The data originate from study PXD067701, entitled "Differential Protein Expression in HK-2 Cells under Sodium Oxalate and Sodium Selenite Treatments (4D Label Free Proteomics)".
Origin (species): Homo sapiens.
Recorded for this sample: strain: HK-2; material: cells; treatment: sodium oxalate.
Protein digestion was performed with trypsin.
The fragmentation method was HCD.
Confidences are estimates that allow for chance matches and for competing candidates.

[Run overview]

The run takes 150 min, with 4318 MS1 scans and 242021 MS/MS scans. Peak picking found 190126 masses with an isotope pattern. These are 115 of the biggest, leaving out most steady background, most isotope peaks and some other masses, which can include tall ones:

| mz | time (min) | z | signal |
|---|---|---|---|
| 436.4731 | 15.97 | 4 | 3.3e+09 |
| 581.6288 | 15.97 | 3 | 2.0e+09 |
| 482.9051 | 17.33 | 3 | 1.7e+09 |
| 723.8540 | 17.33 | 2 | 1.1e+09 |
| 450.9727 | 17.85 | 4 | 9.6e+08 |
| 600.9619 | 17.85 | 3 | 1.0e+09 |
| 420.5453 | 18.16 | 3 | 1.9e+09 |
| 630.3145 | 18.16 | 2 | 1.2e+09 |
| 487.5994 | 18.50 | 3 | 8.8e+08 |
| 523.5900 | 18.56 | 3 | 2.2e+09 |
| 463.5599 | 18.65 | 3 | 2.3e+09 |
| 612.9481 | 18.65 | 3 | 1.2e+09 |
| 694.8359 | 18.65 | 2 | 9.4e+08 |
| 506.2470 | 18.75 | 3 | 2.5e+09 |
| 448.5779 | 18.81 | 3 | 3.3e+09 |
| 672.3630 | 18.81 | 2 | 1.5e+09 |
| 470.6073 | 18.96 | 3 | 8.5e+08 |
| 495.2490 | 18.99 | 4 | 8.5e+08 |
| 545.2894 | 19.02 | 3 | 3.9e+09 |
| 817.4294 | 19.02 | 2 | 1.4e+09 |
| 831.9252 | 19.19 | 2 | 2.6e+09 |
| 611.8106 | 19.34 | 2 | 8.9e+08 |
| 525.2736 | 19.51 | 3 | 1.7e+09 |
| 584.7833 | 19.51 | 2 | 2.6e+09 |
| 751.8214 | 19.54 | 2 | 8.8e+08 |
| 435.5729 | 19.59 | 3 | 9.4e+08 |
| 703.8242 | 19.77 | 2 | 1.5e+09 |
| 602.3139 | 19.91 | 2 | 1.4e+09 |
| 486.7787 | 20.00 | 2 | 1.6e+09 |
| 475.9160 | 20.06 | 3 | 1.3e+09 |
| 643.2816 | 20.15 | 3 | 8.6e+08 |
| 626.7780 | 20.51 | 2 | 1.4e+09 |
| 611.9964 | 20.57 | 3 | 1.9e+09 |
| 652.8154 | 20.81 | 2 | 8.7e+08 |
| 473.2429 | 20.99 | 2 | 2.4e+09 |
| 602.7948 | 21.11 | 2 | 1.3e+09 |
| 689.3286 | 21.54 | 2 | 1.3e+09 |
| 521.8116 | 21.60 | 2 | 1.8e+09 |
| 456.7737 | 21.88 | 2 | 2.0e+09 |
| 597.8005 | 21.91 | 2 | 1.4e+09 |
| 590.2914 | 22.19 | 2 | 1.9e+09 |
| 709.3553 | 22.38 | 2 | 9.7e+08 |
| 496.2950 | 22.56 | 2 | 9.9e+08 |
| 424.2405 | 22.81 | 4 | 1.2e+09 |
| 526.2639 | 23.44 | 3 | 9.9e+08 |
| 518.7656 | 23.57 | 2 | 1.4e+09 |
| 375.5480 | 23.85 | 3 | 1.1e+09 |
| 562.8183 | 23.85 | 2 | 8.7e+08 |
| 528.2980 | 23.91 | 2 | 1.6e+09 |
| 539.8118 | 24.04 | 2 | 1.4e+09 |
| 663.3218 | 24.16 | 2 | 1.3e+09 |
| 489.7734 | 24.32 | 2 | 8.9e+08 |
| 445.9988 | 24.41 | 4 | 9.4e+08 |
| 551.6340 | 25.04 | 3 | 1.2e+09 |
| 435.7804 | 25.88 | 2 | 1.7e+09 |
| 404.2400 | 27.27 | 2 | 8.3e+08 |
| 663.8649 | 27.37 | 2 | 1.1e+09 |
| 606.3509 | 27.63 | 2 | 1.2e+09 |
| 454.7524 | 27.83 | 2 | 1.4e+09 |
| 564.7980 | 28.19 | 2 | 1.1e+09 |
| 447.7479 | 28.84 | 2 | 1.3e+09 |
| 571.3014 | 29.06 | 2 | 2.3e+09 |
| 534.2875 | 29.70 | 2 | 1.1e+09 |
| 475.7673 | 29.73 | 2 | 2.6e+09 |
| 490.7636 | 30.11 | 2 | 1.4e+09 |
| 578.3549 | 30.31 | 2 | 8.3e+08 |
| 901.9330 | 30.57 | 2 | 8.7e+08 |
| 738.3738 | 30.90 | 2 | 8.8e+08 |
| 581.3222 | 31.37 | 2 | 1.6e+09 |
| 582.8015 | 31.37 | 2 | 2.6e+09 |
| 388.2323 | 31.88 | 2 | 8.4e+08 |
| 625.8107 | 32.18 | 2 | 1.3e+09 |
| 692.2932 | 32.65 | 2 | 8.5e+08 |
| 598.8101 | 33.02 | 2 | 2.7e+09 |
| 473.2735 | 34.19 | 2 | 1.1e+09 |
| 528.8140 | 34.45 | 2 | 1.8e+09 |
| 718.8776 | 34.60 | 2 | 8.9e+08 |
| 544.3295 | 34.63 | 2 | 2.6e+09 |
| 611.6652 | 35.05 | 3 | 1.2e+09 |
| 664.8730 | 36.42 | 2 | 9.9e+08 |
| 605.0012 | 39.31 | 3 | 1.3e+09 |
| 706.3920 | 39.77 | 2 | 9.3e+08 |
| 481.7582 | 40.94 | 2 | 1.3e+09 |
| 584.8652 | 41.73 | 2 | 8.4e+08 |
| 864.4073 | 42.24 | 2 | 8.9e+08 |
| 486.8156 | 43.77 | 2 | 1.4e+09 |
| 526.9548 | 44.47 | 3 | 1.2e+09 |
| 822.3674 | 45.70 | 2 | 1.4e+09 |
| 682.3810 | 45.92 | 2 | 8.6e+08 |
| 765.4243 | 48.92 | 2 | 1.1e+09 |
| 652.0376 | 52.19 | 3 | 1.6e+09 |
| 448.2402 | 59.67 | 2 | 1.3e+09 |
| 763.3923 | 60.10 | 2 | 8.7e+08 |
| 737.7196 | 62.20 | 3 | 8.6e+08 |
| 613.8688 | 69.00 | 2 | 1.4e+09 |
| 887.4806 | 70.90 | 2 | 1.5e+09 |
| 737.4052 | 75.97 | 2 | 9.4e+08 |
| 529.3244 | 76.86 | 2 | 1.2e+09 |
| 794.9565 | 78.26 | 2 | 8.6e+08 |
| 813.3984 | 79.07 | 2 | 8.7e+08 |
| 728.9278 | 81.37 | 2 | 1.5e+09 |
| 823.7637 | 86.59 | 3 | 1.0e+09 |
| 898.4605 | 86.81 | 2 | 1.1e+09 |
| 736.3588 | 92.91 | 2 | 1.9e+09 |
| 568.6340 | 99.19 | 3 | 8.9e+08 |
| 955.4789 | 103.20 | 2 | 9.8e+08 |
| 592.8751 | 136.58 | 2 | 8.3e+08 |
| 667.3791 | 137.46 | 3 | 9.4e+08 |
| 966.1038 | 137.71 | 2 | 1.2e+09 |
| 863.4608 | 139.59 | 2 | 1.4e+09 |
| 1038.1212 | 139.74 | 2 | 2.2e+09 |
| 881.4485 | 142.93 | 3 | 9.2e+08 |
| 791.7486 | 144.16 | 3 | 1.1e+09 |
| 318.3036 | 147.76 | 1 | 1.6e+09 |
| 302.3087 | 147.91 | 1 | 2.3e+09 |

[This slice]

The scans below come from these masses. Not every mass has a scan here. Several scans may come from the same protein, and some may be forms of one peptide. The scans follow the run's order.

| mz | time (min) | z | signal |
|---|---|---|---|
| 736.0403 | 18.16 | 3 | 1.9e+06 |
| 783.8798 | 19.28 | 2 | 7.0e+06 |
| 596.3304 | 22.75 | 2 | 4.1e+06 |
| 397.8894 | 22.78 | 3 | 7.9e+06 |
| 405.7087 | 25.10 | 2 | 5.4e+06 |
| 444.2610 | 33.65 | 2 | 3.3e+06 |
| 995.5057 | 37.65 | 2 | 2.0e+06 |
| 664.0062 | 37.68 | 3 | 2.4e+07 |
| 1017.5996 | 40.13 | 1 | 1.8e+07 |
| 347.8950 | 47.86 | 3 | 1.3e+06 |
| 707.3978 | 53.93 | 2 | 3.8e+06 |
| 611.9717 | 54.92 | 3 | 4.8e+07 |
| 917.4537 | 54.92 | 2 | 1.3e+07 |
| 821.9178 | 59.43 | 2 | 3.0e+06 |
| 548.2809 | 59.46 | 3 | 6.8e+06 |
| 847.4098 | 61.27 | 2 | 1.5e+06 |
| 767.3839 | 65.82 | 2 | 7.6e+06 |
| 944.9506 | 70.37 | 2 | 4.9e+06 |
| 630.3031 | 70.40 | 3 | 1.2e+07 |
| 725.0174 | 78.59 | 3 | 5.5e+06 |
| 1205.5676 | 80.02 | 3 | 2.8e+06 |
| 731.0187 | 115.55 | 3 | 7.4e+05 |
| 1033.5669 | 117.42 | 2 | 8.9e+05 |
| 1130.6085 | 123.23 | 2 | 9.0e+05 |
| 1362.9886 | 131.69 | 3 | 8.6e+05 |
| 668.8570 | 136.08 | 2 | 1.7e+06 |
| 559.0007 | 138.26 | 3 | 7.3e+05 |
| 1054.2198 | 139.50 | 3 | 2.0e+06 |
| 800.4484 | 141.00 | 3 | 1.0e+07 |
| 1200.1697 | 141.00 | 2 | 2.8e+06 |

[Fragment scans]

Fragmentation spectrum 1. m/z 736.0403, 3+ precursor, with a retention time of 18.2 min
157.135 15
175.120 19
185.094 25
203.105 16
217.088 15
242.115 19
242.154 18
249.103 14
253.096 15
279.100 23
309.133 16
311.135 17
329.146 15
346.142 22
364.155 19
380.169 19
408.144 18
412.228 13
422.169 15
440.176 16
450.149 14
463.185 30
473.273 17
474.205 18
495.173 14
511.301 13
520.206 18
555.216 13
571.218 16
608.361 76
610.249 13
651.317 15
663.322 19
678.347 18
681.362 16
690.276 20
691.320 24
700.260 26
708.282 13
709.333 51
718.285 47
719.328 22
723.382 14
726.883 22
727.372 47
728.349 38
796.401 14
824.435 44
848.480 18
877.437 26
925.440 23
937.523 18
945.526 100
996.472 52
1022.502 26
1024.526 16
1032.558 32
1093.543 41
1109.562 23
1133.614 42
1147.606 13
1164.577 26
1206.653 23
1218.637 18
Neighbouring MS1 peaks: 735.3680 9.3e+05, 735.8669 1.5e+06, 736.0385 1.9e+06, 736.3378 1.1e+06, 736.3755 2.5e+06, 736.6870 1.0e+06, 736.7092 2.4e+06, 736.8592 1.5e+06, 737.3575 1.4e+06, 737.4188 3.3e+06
Putative peptide: TENQHVPTTSSSLTDPHAGVK
Probability correct: 0.90
Fragment annotation:
m/z 511.301: y5
m/z 608.361: y6
m/z 723.382: y7
m/z 824.435: y8
m/z 937.523: y9
m/z 1024.526: y10
m/z 610.249: b5
m/z 709.333: b6
m/z 1093.543: y11-H2O
m/z 691.320: b6-H2O
m/z 203.105: a2
m/z 380.169: int NQH

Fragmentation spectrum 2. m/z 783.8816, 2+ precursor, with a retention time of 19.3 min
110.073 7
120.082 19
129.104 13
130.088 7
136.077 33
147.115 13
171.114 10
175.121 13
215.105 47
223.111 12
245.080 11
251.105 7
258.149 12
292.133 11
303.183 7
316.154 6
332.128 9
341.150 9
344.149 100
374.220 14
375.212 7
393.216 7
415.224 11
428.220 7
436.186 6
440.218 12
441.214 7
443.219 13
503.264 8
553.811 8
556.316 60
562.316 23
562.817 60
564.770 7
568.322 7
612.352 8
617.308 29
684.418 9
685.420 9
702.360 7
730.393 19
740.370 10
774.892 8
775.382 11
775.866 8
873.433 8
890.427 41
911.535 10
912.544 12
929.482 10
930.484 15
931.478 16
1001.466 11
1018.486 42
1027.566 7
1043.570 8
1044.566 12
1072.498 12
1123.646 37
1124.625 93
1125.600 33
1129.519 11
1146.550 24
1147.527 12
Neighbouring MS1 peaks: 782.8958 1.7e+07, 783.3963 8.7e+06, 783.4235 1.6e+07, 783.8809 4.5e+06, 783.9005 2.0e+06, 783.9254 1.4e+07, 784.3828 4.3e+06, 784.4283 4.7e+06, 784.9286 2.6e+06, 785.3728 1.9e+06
Putative peptide: IGSYQQC[Carbamidomethyl]INEAQR
Probability correct: 0.99
Fragment annotation:
m/z 175.121: y1
m/z 303.183: y2
m/z 374.220: y3
m/z 503.264: y4
m/z 617.308: y5
m/z 730.393: y6
m/z 890.427: y7
m/z 1018.486: y8
m/z 1146.550: y9
m/z 171.114: b2
m/z 258.149: b3
m/z 1001.466: y8-NH3
m/z 1129.519: y9-NH3
m/z 564.770: y9-H2O^2
m/z 428.220: int INEA
m/z 436.186: int GSYQ
m/z 136.077: imm(Y)

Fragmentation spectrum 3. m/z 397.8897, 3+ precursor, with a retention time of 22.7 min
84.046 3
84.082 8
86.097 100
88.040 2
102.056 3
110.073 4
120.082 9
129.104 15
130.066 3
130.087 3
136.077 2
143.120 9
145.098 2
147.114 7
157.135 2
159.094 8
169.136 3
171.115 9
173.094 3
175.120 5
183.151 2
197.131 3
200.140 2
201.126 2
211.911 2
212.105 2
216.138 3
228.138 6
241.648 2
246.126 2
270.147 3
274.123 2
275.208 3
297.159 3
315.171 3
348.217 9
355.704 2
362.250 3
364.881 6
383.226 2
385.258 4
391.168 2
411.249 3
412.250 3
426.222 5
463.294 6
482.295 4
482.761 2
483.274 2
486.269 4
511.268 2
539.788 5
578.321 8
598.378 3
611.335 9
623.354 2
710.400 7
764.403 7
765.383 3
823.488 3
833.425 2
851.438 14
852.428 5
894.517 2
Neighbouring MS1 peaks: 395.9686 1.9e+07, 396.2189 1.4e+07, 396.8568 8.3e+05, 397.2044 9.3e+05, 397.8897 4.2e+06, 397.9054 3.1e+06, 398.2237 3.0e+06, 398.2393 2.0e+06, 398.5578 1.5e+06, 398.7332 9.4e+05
Putative peptide: IGGLSWDTSKK
Probability correct: 0.99
Fragment annotation:
m/z 147.114: y1
m/z 275.208: y2
m/z 362.250: y3
m/z 463.294: y4
m/z 578.321: y5
m/z 764.403: y6
m/z 851.438: y7
m/z 426.222: y7^2
m/z 482.761: y8^2
m/z 511.268: y9^2
m/z 539.788: y10^2
m/z 171.115: b2
m/z 228.138: b3
m/z 129.104: y1-H2O
m/z 130.087: y1-NH3
m/z 833.425: y7-H2O
m/z 143.120: a2
m/z 200.140: a3
m/z 201.126: int LS
m/z 216.138: int SK
m/z 246.126: int SW-CO
m/z 274.123: int SW
m/z 315.171: int GGLS
m/z 84.082: imm(K-NH3)
m/z 86.097: imm(L/I)
m/z 88.040: imm(D)
m/z 159.094: imm(W)

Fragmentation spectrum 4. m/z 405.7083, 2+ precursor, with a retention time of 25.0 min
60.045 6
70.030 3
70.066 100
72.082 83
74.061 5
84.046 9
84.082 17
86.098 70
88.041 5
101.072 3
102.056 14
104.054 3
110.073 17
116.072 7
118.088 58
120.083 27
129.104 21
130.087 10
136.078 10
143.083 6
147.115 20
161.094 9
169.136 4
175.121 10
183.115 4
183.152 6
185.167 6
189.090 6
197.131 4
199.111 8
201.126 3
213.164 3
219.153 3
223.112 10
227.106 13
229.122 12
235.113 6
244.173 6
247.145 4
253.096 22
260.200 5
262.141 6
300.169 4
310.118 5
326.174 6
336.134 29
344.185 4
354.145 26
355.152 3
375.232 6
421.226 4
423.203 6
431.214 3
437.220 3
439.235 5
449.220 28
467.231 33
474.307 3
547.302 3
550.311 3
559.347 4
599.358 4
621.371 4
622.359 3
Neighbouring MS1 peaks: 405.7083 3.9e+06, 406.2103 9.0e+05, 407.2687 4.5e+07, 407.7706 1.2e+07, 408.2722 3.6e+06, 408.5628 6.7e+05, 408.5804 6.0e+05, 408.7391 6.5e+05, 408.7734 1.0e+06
Putative peptide: DHTIPEV
Probability correct: 0.85
Fragment annotation:
m/z 118.088: y1
m/z 344.185: y3
m/z 253.096: b2
m/z 354.145: b3
m/z 467.231: b4
m/z 229.122: y2-H2O
m/z 326.174: y3-H2O
m/z 336.134: b3-H2O
m/z 449.220: b4-H2O
m/z 88.041: a1
m/z 439.235: a4
m/z 199.111: int PE-CO
m/z 227.106: int PE
m/z 70.066: imm(P)
m/z 72.082: imm(V)
m/z 74.061: imm(T)
m/z 84.046: imm(E-H2O)
m/z 86.098: imm(L/I)
m/z 102.056: imm(E)
m/z 110.073: imm(H)

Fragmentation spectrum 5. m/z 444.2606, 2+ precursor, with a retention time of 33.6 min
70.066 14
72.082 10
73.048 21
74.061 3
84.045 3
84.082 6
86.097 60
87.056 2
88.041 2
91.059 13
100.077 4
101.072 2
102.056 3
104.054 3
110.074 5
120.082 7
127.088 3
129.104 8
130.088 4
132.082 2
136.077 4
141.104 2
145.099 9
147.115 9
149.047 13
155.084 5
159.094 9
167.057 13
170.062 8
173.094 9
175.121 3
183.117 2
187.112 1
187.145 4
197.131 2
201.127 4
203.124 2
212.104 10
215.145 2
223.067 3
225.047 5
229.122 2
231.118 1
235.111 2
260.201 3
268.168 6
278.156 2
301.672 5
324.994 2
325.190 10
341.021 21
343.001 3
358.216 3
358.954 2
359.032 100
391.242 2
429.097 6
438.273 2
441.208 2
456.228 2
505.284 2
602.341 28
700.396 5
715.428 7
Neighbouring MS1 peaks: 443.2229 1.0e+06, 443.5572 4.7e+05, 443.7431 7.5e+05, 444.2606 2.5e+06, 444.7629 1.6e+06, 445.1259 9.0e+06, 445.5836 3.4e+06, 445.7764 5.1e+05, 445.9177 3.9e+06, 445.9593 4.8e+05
Putative peptide: ATLPNIMK
Probability correct: 0.99
Fragment annotation:
m/z 147.115: y1
m/z 278.156: y2
m/z 391.242: y3
m/z 505.284: y4
m/z 602.341: y5
m/z 301.672: y5^2
m/z 715.428: y6
m/z 358.216: y6^2
m/z 173.094: b2
m/z 129.104: y1-H2O
m/z 130.088: y1-NH3
m/z 155.084: b2-H2O
m/z 268.168: b3-H2O
m/z 145.099: a2
m/z 325.190: int LPN
m/z 70.066: imm(P)
m/z 74.061: imm(T)
m/z 84.082: imm(K-NH3)
m/z 86.097: imm(L/I)
m/z 87.056: imm(N)
m/z 104.054: imm(M)

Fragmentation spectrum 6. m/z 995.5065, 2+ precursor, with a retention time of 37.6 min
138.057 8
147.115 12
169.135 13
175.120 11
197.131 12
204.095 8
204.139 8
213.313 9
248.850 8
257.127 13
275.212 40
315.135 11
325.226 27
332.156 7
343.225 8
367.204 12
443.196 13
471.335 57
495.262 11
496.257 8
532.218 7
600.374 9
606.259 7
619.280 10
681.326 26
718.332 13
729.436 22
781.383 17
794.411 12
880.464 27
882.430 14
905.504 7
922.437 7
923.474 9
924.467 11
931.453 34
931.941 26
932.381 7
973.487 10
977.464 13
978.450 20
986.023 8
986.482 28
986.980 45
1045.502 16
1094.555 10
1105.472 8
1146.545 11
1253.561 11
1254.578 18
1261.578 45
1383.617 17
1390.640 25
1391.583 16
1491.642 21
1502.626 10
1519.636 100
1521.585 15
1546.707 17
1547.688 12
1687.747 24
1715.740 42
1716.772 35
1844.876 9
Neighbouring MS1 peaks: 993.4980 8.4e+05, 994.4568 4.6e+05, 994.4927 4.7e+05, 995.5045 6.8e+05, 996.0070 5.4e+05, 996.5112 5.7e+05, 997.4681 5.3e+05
Putative peptide: RGFC[Carbamidomethyl]FITYTDEEPVKK
Probability correct: 0.99
Fragment annotation:
m/z 147.115: y1
m/z 275.212: y2
m/z 471.335: y4
m/z 600.374: y5
m/z 781.383: b6
m/z 882.430: b7
m/z 1045.502: b8
m/z 1146.545: b9
m/z 1261.578: b10
m/z 1519.636: b12
m/z 1715.740: b14
m/z 922.437: b15^2
m/z 1502.626: b12-NH3
m/z 986.482: p-H2O^2
m/z 986.980: p-NH3^2
m/z 325.226: int PVK

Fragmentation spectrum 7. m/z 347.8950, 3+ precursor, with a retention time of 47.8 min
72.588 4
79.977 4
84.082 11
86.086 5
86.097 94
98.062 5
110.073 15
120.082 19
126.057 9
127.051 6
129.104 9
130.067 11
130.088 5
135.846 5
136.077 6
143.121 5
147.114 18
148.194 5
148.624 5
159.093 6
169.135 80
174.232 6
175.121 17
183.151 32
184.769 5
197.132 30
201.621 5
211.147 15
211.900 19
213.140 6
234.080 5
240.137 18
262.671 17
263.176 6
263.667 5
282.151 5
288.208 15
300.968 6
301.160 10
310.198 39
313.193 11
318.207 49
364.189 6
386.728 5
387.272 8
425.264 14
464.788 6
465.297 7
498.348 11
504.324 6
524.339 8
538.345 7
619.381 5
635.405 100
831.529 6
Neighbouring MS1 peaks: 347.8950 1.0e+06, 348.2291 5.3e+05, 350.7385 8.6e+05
Putative peptide: LPPVPLHLR
Probability correct: 0.99
Fragment annotation:
m/z 175.121: y1
m/z 288.208: y2
m/z 425.264: y3
m/z 213.140: y3^2
m/z 538.345: y4
m/z 635.405: y5
m/z 318.207: y5^2
m/z 831.529: y7
m/z 464.788: y8^2
m/z 310.198: y8^3
m/z 211.147: b2
m/z 504.324: b5
m/z 183.151: a2
m/z 169.135: int PV-CO
m/z 197.132: int PV
m/z 86.097: imm(L/I)
m/z 110.073: imm(H)

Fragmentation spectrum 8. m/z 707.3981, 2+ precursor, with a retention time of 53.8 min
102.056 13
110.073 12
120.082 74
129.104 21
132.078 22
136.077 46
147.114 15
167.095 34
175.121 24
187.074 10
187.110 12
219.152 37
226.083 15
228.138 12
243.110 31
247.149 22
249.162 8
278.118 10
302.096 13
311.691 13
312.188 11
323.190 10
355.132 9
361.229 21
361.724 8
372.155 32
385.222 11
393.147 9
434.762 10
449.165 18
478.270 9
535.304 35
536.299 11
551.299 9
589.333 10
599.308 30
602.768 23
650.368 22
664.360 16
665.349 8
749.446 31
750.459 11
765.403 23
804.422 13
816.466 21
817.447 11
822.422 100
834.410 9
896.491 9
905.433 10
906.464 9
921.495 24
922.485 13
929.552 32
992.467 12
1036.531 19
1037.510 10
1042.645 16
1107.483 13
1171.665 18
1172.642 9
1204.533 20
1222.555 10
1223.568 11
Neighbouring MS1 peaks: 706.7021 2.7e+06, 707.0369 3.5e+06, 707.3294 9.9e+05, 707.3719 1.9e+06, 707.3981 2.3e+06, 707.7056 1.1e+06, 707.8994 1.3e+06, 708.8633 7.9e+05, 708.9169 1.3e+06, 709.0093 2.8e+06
Putative peptide: NQELAQLELISR
Probability correct: 0.75
Fragment annotation:
m/z 175.121: y1
m/z 929.552: y8
m/z 1042.645: y9
m/z 1171.665: y10
m/z 650.368: y11^2
m/z 243.110: b2
m/z 372.155: b3
m/z 226.083: b2-NH3
m/z 355.132: b3-NH3
m/z 102.056: imm(E)

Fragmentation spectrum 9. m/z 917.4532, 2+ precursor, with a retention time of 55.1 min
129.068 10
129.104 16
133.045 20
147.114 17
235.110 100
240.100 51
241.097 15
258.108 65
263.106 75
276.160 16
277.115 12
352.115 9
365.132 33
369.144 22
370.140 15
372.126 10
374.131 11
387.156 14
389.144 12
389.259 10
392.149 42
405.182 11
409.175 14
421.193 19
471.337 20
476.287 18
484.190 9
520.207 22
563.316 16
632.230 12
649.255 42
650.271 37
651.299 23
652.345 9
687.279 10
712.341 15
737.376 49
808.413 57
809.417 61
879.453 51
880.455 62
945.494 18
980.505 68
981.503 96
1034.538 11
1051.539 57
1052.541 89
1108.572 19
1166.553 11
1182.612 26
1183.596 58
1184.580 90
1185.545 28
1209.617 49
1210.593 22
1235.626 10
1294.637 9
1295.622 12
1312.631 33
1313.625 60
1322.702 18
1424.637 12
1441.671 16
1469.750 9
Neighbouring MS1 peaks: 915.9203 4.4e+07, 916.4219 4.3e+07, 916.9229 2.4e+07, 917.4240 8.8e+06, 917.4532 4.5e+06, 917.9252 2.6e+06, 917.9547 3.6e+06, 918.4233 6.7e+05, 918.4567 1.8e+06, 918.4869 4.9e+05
Putative peptide: GFC[Carbamidomethyl]FITYTDEEPVKK
Probability correct: 0.90
Fragment annotation:
m/z 147.114: y1
m/z 471.337: y4
m/z 945.494: y8
m/z 1108.572: y9
m/z 1209.617: y10
m/z 1322.702: y11
m/z 1469.750: y12
m/z 365.132: b3
m/z 129.104: y1-H2O
m/z 133.045: imm(C(cam))

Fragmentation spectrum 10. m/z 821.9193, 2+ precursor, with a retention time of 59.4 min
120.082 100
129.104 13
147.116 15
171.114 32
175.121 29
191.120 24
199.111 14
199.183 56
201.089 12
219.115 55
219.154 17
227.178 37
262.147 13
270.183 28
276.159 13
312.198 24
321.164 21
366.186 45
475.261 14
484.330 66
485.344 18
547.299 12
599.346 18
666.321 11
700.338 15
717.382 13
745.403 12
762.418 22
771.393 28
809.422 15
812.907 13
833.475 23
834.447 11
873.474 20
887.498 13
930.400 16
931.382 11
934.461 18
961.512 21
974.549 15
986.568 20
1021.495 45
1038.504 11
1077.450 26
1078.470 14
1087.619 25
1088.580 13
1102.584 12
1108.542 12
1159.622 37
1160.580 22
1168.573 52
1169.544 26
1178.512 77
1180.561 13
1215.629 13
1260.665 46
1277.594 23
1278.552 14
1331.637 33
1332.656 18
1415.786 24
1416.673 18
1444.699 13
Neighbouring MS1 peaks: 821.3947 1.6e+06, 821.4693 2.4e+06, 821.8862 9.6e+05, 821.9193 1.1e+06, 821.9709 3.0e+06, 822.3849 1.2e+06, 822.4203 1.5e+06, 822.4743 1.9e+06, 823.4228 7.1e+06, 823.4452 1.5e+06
Putative peptide: TPLYFSYSHLVC[Carbamidomethyl]R
Probability correct: 0.99
Fragment annotation:
m/z 175.121: y1
m/z 547.299: y4
m/z 771.393: y6
m/z 934.461: y7
m/z 1021.495: y8
m/z 1168.573: y9
m/z 1331.637: y10
m/z 666.321: y10^2
m/z 1444.699: y11
m/z 199.111: b2
m/z 312.198: b3
m/z 475.261: b4
m/z 171.114: a2
m/z 812.907: p-H2O^2
m/z 120.082: imm(F)

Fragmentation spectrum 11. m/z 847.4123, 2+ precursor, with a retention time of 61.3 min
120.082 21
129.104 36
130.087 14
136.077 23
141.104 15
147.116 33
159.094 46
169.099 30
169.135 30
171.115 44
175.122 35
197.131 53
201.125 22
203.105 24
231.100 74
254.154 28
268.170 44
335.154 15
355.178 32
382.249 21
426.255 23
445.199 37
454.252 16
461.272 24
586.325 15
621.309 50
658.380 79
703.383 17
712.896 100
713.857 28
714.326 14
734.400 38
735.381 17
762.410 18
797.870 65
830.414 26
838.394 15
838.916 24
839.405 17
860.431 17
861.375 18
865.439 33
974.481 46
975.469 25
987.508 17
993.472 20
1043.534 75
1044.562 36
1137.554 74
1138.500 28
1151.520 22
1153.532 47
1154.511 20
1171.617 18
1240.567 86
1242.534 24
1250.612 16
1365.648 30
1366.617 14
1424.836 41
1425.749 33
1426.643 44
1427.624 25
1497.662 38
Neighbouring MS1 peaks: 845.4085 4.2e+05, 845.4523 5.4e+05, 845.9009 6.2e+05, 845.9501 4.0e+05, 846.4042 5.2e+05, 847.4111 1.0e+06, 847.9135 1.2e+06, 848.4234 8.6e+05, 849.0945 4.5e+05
Putative peptide: VPAWSC[Carbamidomethyl]QMIC[Carbamidomethyl]GSGLK
Probability correct: 0.99
Fragment annotation:
m/z 147.116: y1
m/z 461.272: y5
m/z 621.309: y6
m/z 734.400: y7
m/z 865.439: y8
m/z 1153.532: y10
m/z 1240.567: y11
m/z 1426.643: y12
m/z 1497.662: y13
m/z 797.870: y14^2
m/z 197.131: b2
m/z 268.170: b3
m/z 454.252: b4
m/z 129.104: y1-H2O
m/z 130.087: y1-NH3
m/z 169.135: a2
m/z 426.255: a4
m/z 838.394: p-H2O^2
m/z 159.094: imm(W)

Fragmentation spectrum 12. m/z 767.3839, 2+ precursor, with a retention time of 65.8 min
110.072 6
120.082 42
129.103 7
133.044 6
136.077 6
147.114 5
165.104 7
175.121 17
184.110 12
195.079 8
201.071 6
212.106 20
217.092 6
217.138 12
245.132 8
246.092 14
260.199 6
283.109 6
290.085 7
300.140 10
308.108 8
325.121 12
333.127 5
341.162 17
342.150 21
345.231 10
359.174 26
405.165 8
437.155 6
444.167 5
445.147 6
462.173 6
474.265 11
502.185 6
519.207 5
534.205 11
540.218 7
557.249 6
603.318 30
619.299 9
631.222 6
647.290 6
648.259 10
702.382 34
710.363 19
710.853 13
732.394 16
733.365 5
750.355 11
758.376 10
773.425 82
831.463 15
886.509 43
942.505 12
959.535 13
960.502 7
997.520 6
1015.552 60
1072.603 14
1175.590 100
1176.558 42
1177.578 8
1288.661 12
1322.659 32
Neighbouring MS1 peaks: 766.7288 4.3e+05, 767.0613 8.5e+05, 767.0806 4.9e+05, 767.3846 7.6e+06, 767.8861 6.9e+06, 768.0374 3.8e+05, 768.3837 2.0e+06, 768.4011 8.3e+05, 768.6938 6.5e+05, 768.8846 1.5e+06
Putative peptide: NPFC[Carbamidomethyl]EIAVEEAVR
Probability correct: 0.99
Fragment annotation:
m/z 175.121: y1
m/z 345.231: y3
m/z 603.318: y5
m/z 702.382: y6
m/z 773.425: y7
m/z 886.509: y8
m/z 1015.552: y9
m/z 1175.590: y10
m/z 1322.659: y11
m/z 710.363: y12^2
m/z 212.106: b2
m/z 359.174: b3
m/z 519.207: b4
m/z 648.259: b5
m/z 195.079: b2-NH3
m/z 341.162: b3-H2O
m/z 342.150: b3-NH3
m/z 502.185: b4-NH3
m/z 631.222: b5-NH3
m/z 184.110: a2
m/z 758.376: p-H2O^2
m/z 217.138: int PF-CO
m/z 245.132: int PF
m/z 290.085: int C[Carbamidomethyl]E
m/z 308.108: int FC[Carbamidomethyl]
m/z 405.165: int PFC[Carbamidomethyl]
m/z 437.155: int FC[Carbamidomethyl]E
m/z 534.205: int PFC[Carbamidomethyl]E
m/z 647.290: int PFC[Carbamidomethyl]EI
m/z 120.082: imm(F)
m/z 133.044: imm(C(cam))

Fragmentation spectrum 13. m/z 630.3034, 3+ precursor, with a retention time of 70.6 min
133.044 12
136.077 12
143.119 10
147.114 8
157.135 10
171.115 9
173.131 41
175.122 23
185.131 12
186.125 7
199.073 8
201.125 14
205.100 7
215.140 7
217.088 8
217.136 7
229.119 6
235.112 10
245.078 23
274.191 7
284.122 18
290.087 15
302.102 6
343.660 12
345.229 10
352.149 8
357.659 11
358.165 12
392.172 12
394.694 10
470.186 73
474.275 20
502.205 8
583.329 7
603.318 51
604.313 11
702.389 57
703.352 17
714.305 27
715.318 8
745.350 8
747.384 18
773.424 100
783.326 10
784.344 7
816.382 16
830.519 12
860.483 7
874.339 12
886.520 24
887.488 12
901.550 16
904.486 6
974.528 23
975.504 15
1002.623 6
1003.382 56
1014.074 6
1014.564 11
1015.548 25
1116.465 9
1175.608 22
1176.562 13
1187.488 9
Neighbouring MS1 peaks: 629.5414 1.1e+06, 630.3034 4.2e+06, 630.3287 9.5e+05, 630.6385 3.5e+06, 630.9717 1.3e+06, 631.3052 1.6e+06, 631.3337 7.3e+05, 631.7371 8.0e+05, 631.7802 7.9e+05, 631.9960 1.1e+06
Against scan 12, the neutral mass is about 355.14 Da heavier. Recurring here: scan 12's y1, y3, y5, y6, y7, y8, y9 and y10. Moved by the same mass: that scan's b3 to 714.305 (b6 here), b4 to 874.339 (b7 here), b5 to 1003.382 (b8 here).
Putative peptide: HSMNPFC[Carbamidomethyl]EIAVEEAVR
Probability correct: 0.99
Fragment annotation:
m/z 175.122: y1
m/z 274.191: y2
m/z 345.229: y3
m/z 474.275: y4
m/z 603.318: y5
m/z 702.389: y6
m/z 773.424: y7
m/z 886.520: y8
m/z 1015.548: y9
m/z 1175.608: y10
m/z 470.186: b4
m/z 284.122: b5^2
m/z 714.305: b6
m/z 357.659: b6^2
m/z 874.339: b7
m/z 1003.382: b8
m/z 502.205: b8^2
m/z 1116.465: b9
m/z 1187.488: b10
m/z 143.119: int AV-CO
m/z 157.135: int IA-CO
m/z 171.115: int AV
m/z 185.131: int IA
m/z 201.125: int VE-CO
m/z 229.119: int VE
m/z 358.165: int VEE
m/z 133.044: imm(C(cam))

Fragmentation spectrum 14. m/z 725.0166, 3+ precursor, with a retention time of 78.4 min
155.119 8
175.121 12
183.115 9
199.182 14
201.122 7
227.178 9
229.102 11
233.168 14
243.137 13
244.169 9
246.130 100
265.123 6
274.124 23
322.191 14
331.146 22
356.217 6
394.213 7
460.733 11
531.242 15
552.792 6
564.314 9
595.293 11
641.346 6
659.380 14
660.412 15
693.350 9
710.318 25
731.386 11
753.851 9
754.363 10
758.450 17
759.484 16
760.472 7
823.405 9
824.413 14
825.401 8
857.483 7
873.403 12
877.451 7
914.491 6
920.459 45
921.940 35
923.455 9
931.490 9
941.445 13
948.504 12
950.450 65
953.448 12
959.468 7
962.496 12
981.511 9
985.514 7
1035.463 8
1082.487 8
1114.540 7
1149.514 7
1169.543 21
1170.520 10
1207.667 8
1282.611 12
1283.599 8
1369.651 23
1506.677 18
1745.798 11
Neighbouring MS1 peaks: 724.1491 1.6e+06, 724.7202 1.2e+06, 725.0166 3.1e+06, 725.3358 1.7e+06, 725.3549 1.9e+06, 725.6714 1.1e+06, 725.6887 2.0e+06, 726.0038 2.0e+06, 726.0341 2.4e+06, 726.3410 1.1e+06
Putative peptide: C[Carbamidomethyl]LGPPAAHSLSEEMELEFR
Probability correct: 0.99
Fragment annotation:
m/z 175.121: y1
m/z 322.191: y2
m/z 564.314: y4
m/z 693.350: y5
m/z 824.413: y6
m/z 953.448: y7
m/z 1082.487: y8
m/z 1282.611: y10
m/z 1369.651: y11
m/z 1506.677: y12
m/z 753.851: y12^2
m/z 1745.798: y15
m/z 873.403: y15^2
m/z 921.940: y16^2
m/z 950.450: y17^2
m/z 274.124: b2
m/z 331.146: b3
m/z 941.445: y17-H2O^2
m/z 246.130: a2
m/z 183.115: int SL-H2O
m/z 201.122: int SL
m/z 243.137: int EL

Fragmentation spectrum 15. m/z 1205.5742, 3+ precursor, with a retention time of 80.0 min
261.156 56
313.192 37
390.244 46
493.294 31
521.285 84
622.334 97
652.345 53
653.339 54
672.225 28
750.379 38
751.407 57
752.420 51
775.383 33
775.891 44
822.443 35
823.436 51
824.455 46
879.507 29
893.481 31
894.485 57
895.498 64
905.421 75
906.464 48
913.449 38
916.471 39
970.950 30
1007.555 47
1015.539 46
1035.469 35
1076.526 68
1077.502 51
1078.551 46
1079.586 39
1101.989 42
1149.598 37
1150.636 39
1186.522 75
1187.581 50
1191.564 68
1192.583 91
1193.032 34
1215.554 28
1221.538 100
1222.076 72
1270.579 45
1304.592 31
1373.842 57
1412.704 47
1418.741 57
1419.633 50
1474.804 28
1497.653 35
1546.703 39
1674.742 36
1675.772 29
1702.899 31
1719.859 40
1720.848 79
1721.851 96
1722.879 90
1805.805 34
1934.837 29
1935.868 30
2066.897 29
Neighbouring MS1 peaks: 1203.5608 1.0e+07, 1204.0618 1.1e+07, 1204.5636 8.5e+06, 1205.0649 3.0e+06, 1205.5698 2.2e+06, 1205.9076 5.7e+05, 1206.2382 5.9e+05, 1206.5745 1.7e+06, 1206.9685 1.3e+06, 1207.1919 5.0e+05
Putative peptide: AVAAAHTFFVGNPEHMEMQQNLDYYQTMSGVK
Probability correct: 0.90
Fragment annotation:
m/z 750.379: y7
m/z 913.449: y8
m/z 1076.526: y9
m/z 1546.703: y13
m/z 1805.805: y15
m/z 1934.837: y16
m/z 1101.989: y18^2
m/z 313.192: b4
m/z 521.285: b6
m/z 622.334: b7
m/z 916.471: b9
m/z 1015.539: b10
m/z 1412.704: b14
m/z 775.383: b15^2
m/z 905.421: b17^2
m/z 970.950: b18^2
m/z 493.294: a6
m/z 775.891: b15^2 isotope

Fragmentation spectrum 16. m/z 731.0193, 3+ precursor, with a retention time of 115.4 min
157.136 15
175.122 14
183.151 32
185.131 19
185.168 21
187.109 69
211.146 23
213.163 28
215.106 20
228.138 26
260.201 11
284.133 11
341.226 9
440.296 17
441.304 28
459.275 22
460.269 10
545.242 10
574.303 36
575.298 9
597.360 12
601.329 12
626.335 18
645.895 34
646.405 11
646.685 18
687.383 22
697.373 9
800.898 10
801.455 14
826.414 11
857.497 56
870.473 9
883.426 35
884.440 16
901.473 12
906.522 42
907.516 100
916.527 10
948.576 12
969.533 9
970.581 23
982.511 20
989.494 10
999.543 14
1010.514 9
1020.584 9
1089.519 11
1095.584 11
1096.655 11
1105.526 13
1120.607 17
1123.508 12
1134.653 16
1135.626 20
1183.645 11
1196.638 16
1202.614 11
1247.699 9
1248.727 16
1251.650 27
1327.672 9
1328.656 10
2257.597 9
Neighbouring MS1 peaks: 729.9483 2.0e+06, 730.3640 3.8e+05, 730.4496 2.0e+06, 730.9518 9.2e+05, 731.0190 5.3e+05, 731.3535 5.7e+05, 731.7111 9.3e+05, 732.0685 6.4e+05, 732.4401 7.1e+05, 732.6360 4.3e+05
Putative peptide: DVSTGMC[Carbamidomethyl]LMTLVGHDNWVR
Probability correct: 0.99
Fragment annotation:
m/z 175.122: y1
m/z 460.269: y3
m/z 574.303: y4
m/z 826.414: y6
m/z 883.426: y7
m/z 982.511: y8
m/z 1095.584: y9
m/z 1196.638: y10
m/z 1327.672: y11
m/z 800.898: y13^2
m/z 215.106: b2
m/z 187.109: a2

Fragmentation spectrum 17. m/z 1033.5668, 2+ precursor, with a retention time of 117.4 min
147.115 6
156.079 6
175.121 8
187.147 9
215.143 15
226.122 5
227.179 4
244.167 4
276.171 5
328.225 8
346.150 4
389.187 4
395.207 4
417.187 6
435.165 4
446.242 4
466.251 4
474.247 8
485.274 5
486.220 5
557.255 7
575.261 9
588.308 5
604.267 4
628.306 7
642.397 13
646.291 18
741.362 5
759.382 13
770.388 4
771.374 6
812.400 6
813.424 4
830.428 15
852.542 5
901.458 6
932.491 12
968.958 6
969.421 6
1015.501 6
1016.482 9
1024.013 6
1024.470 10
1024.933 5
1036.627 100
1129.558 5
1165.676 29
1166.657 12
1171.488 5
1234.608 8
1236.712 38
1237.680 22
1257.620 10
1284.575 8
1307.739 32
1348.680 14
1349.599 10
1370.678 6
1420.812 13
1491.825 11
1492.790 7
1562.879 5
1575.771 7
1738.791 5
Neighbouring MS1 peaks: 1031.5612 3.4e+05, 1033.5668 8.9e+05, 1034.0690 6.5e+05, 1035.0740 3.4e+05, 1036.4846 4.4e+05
Putative peptide: DVMASAALAAEPSPLPGSLIR
Probability correct: 0.99
Fragment annotation:
m/z 175.121: y1
m/z 642.397: y6
m/z 852.542: y8
m/z 1036.627: y10
m/z 1165.676: y11
m/z 1236.712: y12
m/z 1307.739: y13
m/z 1420.812: y14
m/z 1562.879: y16
m/z 346.150: b3
m/z 417.187: b4
m/z 575.261: b6
m/z 646.291: b7
m/z 759.382: b8
m/z 830.428: b9
m/z 901.458: b10
m/z 557.255: b6-H2O
m/z 741.362: b8-H2O
m/z 812.400: b9-H2O
m/z 389.187: a4
m/z 227.179: int LI

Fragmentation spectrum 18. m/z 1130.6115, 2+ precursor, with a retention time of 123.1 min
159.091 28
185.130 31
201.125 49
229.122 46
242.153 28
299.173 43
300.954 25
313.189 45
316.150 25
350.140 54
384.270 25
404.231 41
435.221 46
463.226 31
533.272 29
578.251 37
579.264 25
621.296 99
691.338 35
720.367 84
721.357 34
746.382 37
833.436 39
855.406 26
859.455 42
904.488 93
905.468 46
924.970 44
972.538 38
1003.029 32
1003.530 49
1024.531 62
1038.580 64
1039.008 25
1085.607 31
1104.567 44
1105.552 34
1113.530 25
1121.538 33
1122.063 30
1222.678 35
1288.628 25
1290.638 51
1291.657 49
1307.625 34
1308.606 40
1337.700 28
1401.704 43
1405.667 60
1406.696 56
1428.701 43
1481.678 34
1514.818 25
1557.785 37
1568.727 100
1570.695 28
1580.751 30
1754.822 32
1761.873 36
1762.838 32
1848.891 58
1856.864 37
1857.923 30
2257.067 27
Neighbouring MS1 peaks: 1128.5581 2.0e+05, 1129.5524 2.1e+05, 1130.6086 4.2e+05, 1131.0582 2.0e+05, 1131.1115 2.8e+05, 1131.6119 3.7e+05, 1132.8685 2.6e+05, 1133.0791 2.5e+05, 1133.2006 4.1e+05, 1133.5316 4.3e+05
Putative peptide: AIAGVSGFGYDHLILNVEWAK
Probability correct: 0.99
Fragment annotation:
m/z 404.231: y3
m/z 533.272: y4
m/z 746.382: y6
m/z 859.455: y7
m/z 972.538: y8
m/z 1222.678: y10
m/z 1337.700: y11
m/z 1557.785: y13
m/z 1761.873: y15
m/z 924.970: y16^2
m/z 1003.029: y18^2
m/z 185.130: b2
m/z 313.189: b4
m/z 1288.628: b13
m/z 1401.704: b14
m/z 1514.818: b15
m/z 201.125: y2-NH3
m/z 905.468: b10-H2O
m/z 579.264: b12-H2O^2
m/z 1122.063: p-NH3^2
m/z 159.091: imm(W)
m/z 1003.530: y18^2 isotope

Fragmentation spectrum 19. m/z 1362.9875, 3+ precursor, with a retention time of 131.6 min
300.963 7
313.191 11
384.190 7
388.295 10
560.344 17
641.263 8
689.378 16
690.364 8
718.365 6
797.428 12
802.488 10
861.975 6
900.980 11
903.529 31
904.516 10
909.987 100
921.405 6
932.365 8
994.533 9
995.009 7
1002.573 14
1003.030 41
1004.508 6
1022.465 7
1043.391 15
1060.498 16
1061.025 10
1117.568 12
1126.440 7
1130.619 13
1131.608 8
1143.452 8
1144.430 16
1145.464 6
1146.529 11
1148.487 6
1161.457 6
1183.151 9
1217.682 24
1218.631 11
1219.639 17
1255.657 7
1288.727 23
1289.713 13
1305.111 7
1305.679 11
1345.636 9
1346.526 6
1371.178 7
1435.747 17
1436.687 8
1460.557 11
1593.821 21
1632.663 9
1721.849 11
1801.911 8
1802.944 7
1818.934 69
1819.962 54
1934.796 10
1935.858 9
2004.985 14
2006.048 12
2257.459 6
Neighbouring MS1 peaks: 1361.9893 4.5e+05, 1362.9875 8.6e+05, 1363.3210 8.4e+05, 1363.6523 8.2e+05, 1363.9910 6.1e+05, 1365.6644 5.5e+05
Putative peptide: QAIDDDC[Carbamidomethyl]NQTGQMTAGFLDWPQGTFASQVTLEGDKLK with an M+1 precursor
Probability correct: 0.50
Close rivals: QAIDDDC[Carbamidomethyl]NQTGQMTAGFLDWPQ[Deamidated]GTFASQVTLEGDKLK 0.35
Fragment annotation for the first candidate:
m/z 388.295: y3
m/z 560.344: y5
m/z 689.378: y6
m/z 903.529: y8
m/z 1002.573: y9
m/z 1217.682: y11
m/z 1288.727: y12
m/z 1593.821: y15
m/z 797.428: y15^2
m/z 1818.934: y17
m/z 909.987: y17^2
m/z 1003.030: y18^2
m/z 313.191: b3
m/z 932.365: b8
m/z 1161.457: b10
m/z 1346.526: b12
m/z 1801.911: y17-NH3
m/z 900.980: y17-H2O^2
m/z 994.533: y18-NH3^2
m/z 1043.391: b9-NH3
m/z 1143.452: b10-H2O
m/z 1144.430: b10-NH3
m/z 1460.557: b13-NH3
m/z 1632.663: b15-NH3
m/z 384.190: int PQGT

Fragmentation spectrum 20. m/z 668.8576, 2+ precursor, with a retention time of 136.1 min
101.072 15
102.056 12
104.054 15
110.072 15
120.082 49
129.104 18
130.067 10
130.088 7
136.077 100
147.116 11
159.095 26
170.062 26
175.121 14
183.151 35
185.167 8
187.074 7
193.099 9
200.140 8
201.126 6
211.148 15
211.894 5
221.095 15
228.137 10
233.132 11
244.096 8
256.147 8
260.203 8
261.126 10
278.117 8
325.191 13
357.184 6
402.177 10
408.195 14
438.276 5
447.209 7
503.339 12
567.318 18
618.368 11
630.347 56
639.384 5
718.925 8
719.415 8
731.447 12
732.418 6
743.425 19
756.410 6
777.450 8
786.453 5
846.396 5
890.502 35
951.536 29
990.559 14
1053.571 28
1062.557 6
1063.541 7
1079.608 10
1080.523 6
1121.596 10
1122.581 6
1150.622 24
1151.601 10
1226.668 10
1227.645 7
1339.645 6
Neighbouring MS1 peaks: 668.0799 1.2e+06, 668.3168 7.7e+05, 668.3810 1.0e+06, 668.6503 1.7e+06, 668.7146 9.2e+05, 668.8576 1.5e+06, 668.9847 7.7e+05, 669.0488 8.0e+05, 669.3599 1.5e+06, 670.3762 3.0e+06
Putative peptide: WPYFLPMLNR
Probability correct: 0.99
Fragment annotation:
m/z 175.121: y1
m/z 630.347: y5
m/z 743.425: y6
m/z 890.502: y7
m/z 1053.571: y8
m/z 1150.622: y9
m/z 447.209: b3
m/z 159.095: a1
m/z 256.147: a2
m/z 183.151: int LP-CO
m/z 200.140: int LN-CO
m/z 211.148: int LP
m/z 228.137: int LN
m/z 233.132: int PY-CO
m/z 261.126: int PY
m/z 408.195: int PYF
m/z 104.054: imm(M)
m/z 120.082: imm(F)
m/z 136.077: imm(Y)

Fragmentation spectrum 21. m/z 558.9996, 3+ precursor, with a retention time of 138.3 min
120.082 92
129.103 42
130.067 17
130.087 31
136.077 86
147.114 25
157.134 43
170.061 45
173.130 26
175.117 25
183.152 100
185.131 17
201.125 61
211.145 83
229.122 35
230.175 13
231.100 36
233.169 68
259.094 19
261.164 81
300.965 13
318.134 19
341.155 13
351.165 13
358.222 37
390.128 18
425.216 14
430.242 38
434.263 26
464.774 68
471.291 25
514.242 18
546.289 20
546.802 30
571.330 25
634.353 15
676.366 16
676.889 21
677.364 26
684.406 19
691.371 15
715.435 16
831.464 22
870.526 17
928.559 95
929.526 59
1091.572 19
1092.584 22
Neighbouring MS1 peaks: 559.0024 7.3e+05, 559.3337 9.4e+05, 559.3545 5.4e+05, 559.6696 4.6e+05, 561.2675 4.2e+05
Putative peptide: IPLFLYPFLHTVSK
Probability correct: 0.99
Fragment annotation:
m/z 147.114: y1
m/z 434.263: y4
m/z 571.330: y5
m/z 684.406: y6
m/z 831.464: y7
m/z 464.774: y8^2
m/z 1091.572: y9
m/z 546.289: y9^2
m/z 676.366: y11^2
m/z 211.145: b2
m/z 471.291: b4
m/z 129.103: y1-H2O
m/z 130.087: y1-NH3
m/z 183.152: a2
m/z 425.216: int HTVS
m/z 120.082: imm(F)
m/z 136.077: imm(Y)
m/z 1092.584: y9 isotope

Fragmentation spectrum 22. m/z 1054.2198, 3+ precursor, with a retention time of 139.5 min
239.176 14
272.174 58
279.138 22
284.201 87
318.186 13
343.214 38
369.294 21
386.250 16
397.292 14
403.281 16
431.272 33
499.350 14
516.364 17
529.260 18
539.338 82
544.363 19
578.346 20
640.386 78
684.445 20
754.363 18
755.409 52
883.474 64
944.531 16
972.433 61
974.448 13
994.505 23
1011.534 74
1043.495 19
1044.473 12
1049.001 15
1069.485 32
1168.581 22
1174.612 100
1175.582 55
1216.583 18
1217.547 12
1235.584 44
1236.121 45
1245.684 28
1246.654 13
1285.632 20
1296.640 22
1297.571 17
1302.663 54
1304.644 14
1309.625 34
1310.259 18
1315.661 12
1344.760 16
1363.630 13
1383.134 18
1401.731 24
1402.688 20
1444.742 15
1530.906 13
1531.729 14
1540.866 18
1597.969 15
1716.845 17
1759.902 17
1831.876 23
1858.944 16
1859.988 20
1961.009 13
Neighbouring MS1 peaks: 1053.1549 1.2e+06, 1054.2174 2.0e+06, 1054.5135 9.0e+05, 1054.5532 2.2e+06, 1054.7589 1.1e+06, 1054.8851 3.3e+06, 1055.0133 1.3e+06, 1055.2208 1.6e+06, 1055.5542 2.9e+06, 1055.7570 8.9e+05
Putative peptide: LGLLFFPYLHQDWEVQYQQDTPVAPR
Probability correct: 0.99
Fragment annotation:
m/z 272.174: y2
m/z 343.214: y3
m/z 539.338: y5
m/z 640.386: y6
m/z 755.409: y7
m/z 883.474: y8
m/z 1011.534: y9
m/z 1174.612: y10
m/z 1302.663: y11
m/z 1401.731: y12
m/z 1716.845: y14
m/z 1831.876: y15
m/z 1049.001: y17^2
m/z 1235.584: y20^2
m/z 284.201: b3
m/z 397.292: b4
m/z 544.363: b5
m/z 1759.902: b14
m/z 1858.944: b15
m/z 994.505: y9-NH3
m/z 1285.632: y11-NH3
m/z 431.272: int GLLF
m/z 754.363: int PYLHQD

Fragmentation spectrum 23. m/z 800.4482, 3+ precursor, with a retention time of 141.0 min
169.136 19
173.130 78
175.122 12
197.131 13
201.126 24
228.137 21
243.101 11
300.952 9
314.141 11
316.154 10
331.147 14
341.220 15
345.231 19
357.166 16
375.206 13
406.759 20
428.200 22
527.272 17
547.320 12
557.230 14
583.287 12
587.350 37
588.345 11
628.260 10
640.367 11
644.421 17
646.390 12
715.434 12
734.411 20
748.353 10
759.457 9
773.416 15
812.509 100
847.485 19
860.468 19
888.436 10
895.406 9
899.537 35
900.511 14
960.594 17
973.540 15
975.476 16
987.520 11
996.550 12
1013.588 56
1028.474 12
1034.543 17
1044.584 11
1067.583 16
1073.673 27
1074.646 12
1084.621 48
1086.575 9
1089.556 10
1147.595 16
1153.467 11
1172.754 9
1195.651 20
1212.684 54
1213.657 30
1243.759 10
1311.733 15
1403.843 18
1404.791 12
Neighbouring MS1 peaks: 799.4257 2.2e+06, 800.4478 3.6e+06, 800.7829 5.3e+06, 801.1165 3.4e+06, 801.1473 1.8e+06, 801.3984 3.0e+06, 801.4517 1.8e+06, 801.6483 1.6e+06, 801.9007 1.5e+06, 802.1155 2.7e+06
Putative peptide: SIDN[Deamidated]GIFVQLVQANSPASLVGLR
Probability correct: 0.90
Fragment annotation:
m/z 175.122: y1
m/z 345.231: y3
m/z 644.421: y6
m/z 715.434: y7
m/z 812.509: y8
m/z 406.759: y8^2
m/z 899.537: y9
m/z 1013.588: y10
m/z 1084.621: y11
m/z 1212.684: y12
m/z 1311.733: y13
m/z 201.126: b2
m/z 316.154: b3
m/z 748.353: b7
m/z 975.476: b9
m/z 996.550: y10-NH3
m/z 1067.583: y11-NH3
m/z 1195.651: y12-NH3
m/z 583.287: b6-H2O
m/z 173.130: a2
m/z 228.137: int VQ
m/z 341.220: int VQL
m/z 375.206: int FVQ

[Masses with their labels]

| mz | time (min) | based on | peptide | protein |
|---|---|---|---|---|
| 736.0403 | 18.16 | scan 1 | TENQHVPTTSSSLTDPHAGVK | CDK13 |
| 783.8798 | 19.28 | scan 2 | IGSYQQC[Carbamidomethyl]INEAQR | COPE |
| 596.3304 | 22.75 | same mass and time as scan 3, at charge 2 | IGGLSWDTSKK | HNRNPDL |
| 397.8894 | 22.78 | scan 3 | IGGLSWDTSKK | HNRNPDL |
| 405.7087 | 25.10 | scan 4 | DHTIPEV | SDCBP |
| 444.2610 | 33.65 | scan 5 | ATLPNIMK | ETFB |
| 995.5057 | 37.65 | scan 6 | RGFC[Carbamidomethyl]FITYTDEEPVKK | HNRNPDL |
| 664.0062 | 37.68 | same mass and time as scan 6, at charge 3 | RGFC[Carbamidomethyl]FITYTDEEPVKK | HNRNPDL |
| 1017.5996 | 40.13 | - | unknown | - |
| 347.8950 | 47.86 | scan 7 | LPPVPLHLR | WRNIP1 |
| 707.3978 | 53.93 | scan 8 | NQELAQLELISR (uncertain) | CDK13, if the peptide is right |
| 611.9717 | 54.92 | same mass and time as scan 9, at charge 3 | GFC[Carbamidomethyl]FITYTDEEPVKK | HNRNPDL |
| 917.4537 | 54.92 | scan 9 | GFC[Carbamidomethyl]FITYTDEEPVKK | HNRNPDL |
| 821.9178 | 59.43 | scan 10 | TPLYFSYSHLVC[Carbamidomethyl]R | P3H1 |
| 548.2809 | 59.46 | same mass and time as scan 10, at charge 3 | TPLYFSYSHLVC[Carbamidomethyl]R | P3H1 |
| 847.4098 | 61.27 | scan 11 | VPAWSC[Carbamidomethyl]QMIC[Carbamidomethyl]GSGLK | ACAT2 |
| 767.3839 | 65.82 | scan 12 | NPFC[Carbamidomethyl]EIAVEEAVR | ETFB |
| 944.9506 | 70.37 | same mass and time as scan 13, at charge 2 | HSMNPFC[Carbamidomethyl]EIAVEEAVR | ETFB |
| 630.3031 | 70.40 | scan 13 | HSMNPFC[Carbamidomethyl]EIAVEEAVR | ETFB |
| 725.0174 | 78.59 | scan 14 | C[Carbamidomethyl]LGPPAAHSLSEEMELEFR | P3H1 |
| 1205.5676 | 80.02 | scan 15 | AVAAAHTFFVGNPEHMEMQQNLDYYQTMSGVK | P3H1 |
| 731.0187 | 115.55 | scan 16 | DVSTGMC[Carbamidomethyl]LMTLVGHDNWVR | PAFAH1B1 |
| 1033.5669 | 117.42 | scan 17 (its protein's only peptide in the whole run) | DVMASAALAAEPSPLPGSLIR | FSAF1 (rests on one peptide) |
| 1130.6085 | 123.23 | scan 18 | AIAGVSGFGYDHLILNVEWAK | EIF3G |
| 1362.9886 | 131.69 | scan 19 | QAIDDDC[Carbamidomethyl]NQTGQMTAGFLDWPQGTFASQVTLEGDKLK with an M+1 precursor (uncertain) | ETFB |
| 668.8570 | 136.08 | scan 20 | WPYFLPMLNR | ATP6V1H |
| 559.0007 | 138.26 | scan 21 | IPLFLYPFLHTVSK | CNOT9 |
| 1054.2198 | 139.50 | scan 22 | LGLLFFPYLHQDWEVQYQQDTPVAPR | YIF1B |
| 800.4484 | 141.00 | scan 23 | SIDN[Deamidated]GIFVQLVQANSPASLVGLR | SDCBP |
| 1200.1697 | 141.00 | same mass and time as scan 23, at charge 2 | SIDN[Deamidated]GIFVQLVQANSPASLVGLR | SDCBP |

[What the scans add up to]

- Scans 3, 6 and 9: 3 peptides of Heterogeneous nuclear ribonucleoprotein D-like (HNRNPDL, O14979). These scans cover residues 152-162 and 274-289 of its 420 residues.
- Scans 4 and 23: 2 peptides of Syntenin-1 (SDCBP, O00560). These scans cover residues 131-153 and 292-298 of its 298 residues.
- Scans 5, 12, 13 and 19: 4 peptides of Electron transfer flavoprotein subunit beta (ETFB, P38117). These scans cover residues 36-51, 125-161 and 193-200 of its 255 residues.
- Scans 10, 14 and 15: 3 peptides of Prolyl 3-hydroxylase 1 (P3H1, Q32P28). These scans cover residues 123-141, 162-193 and 557-569 of its 736 residues.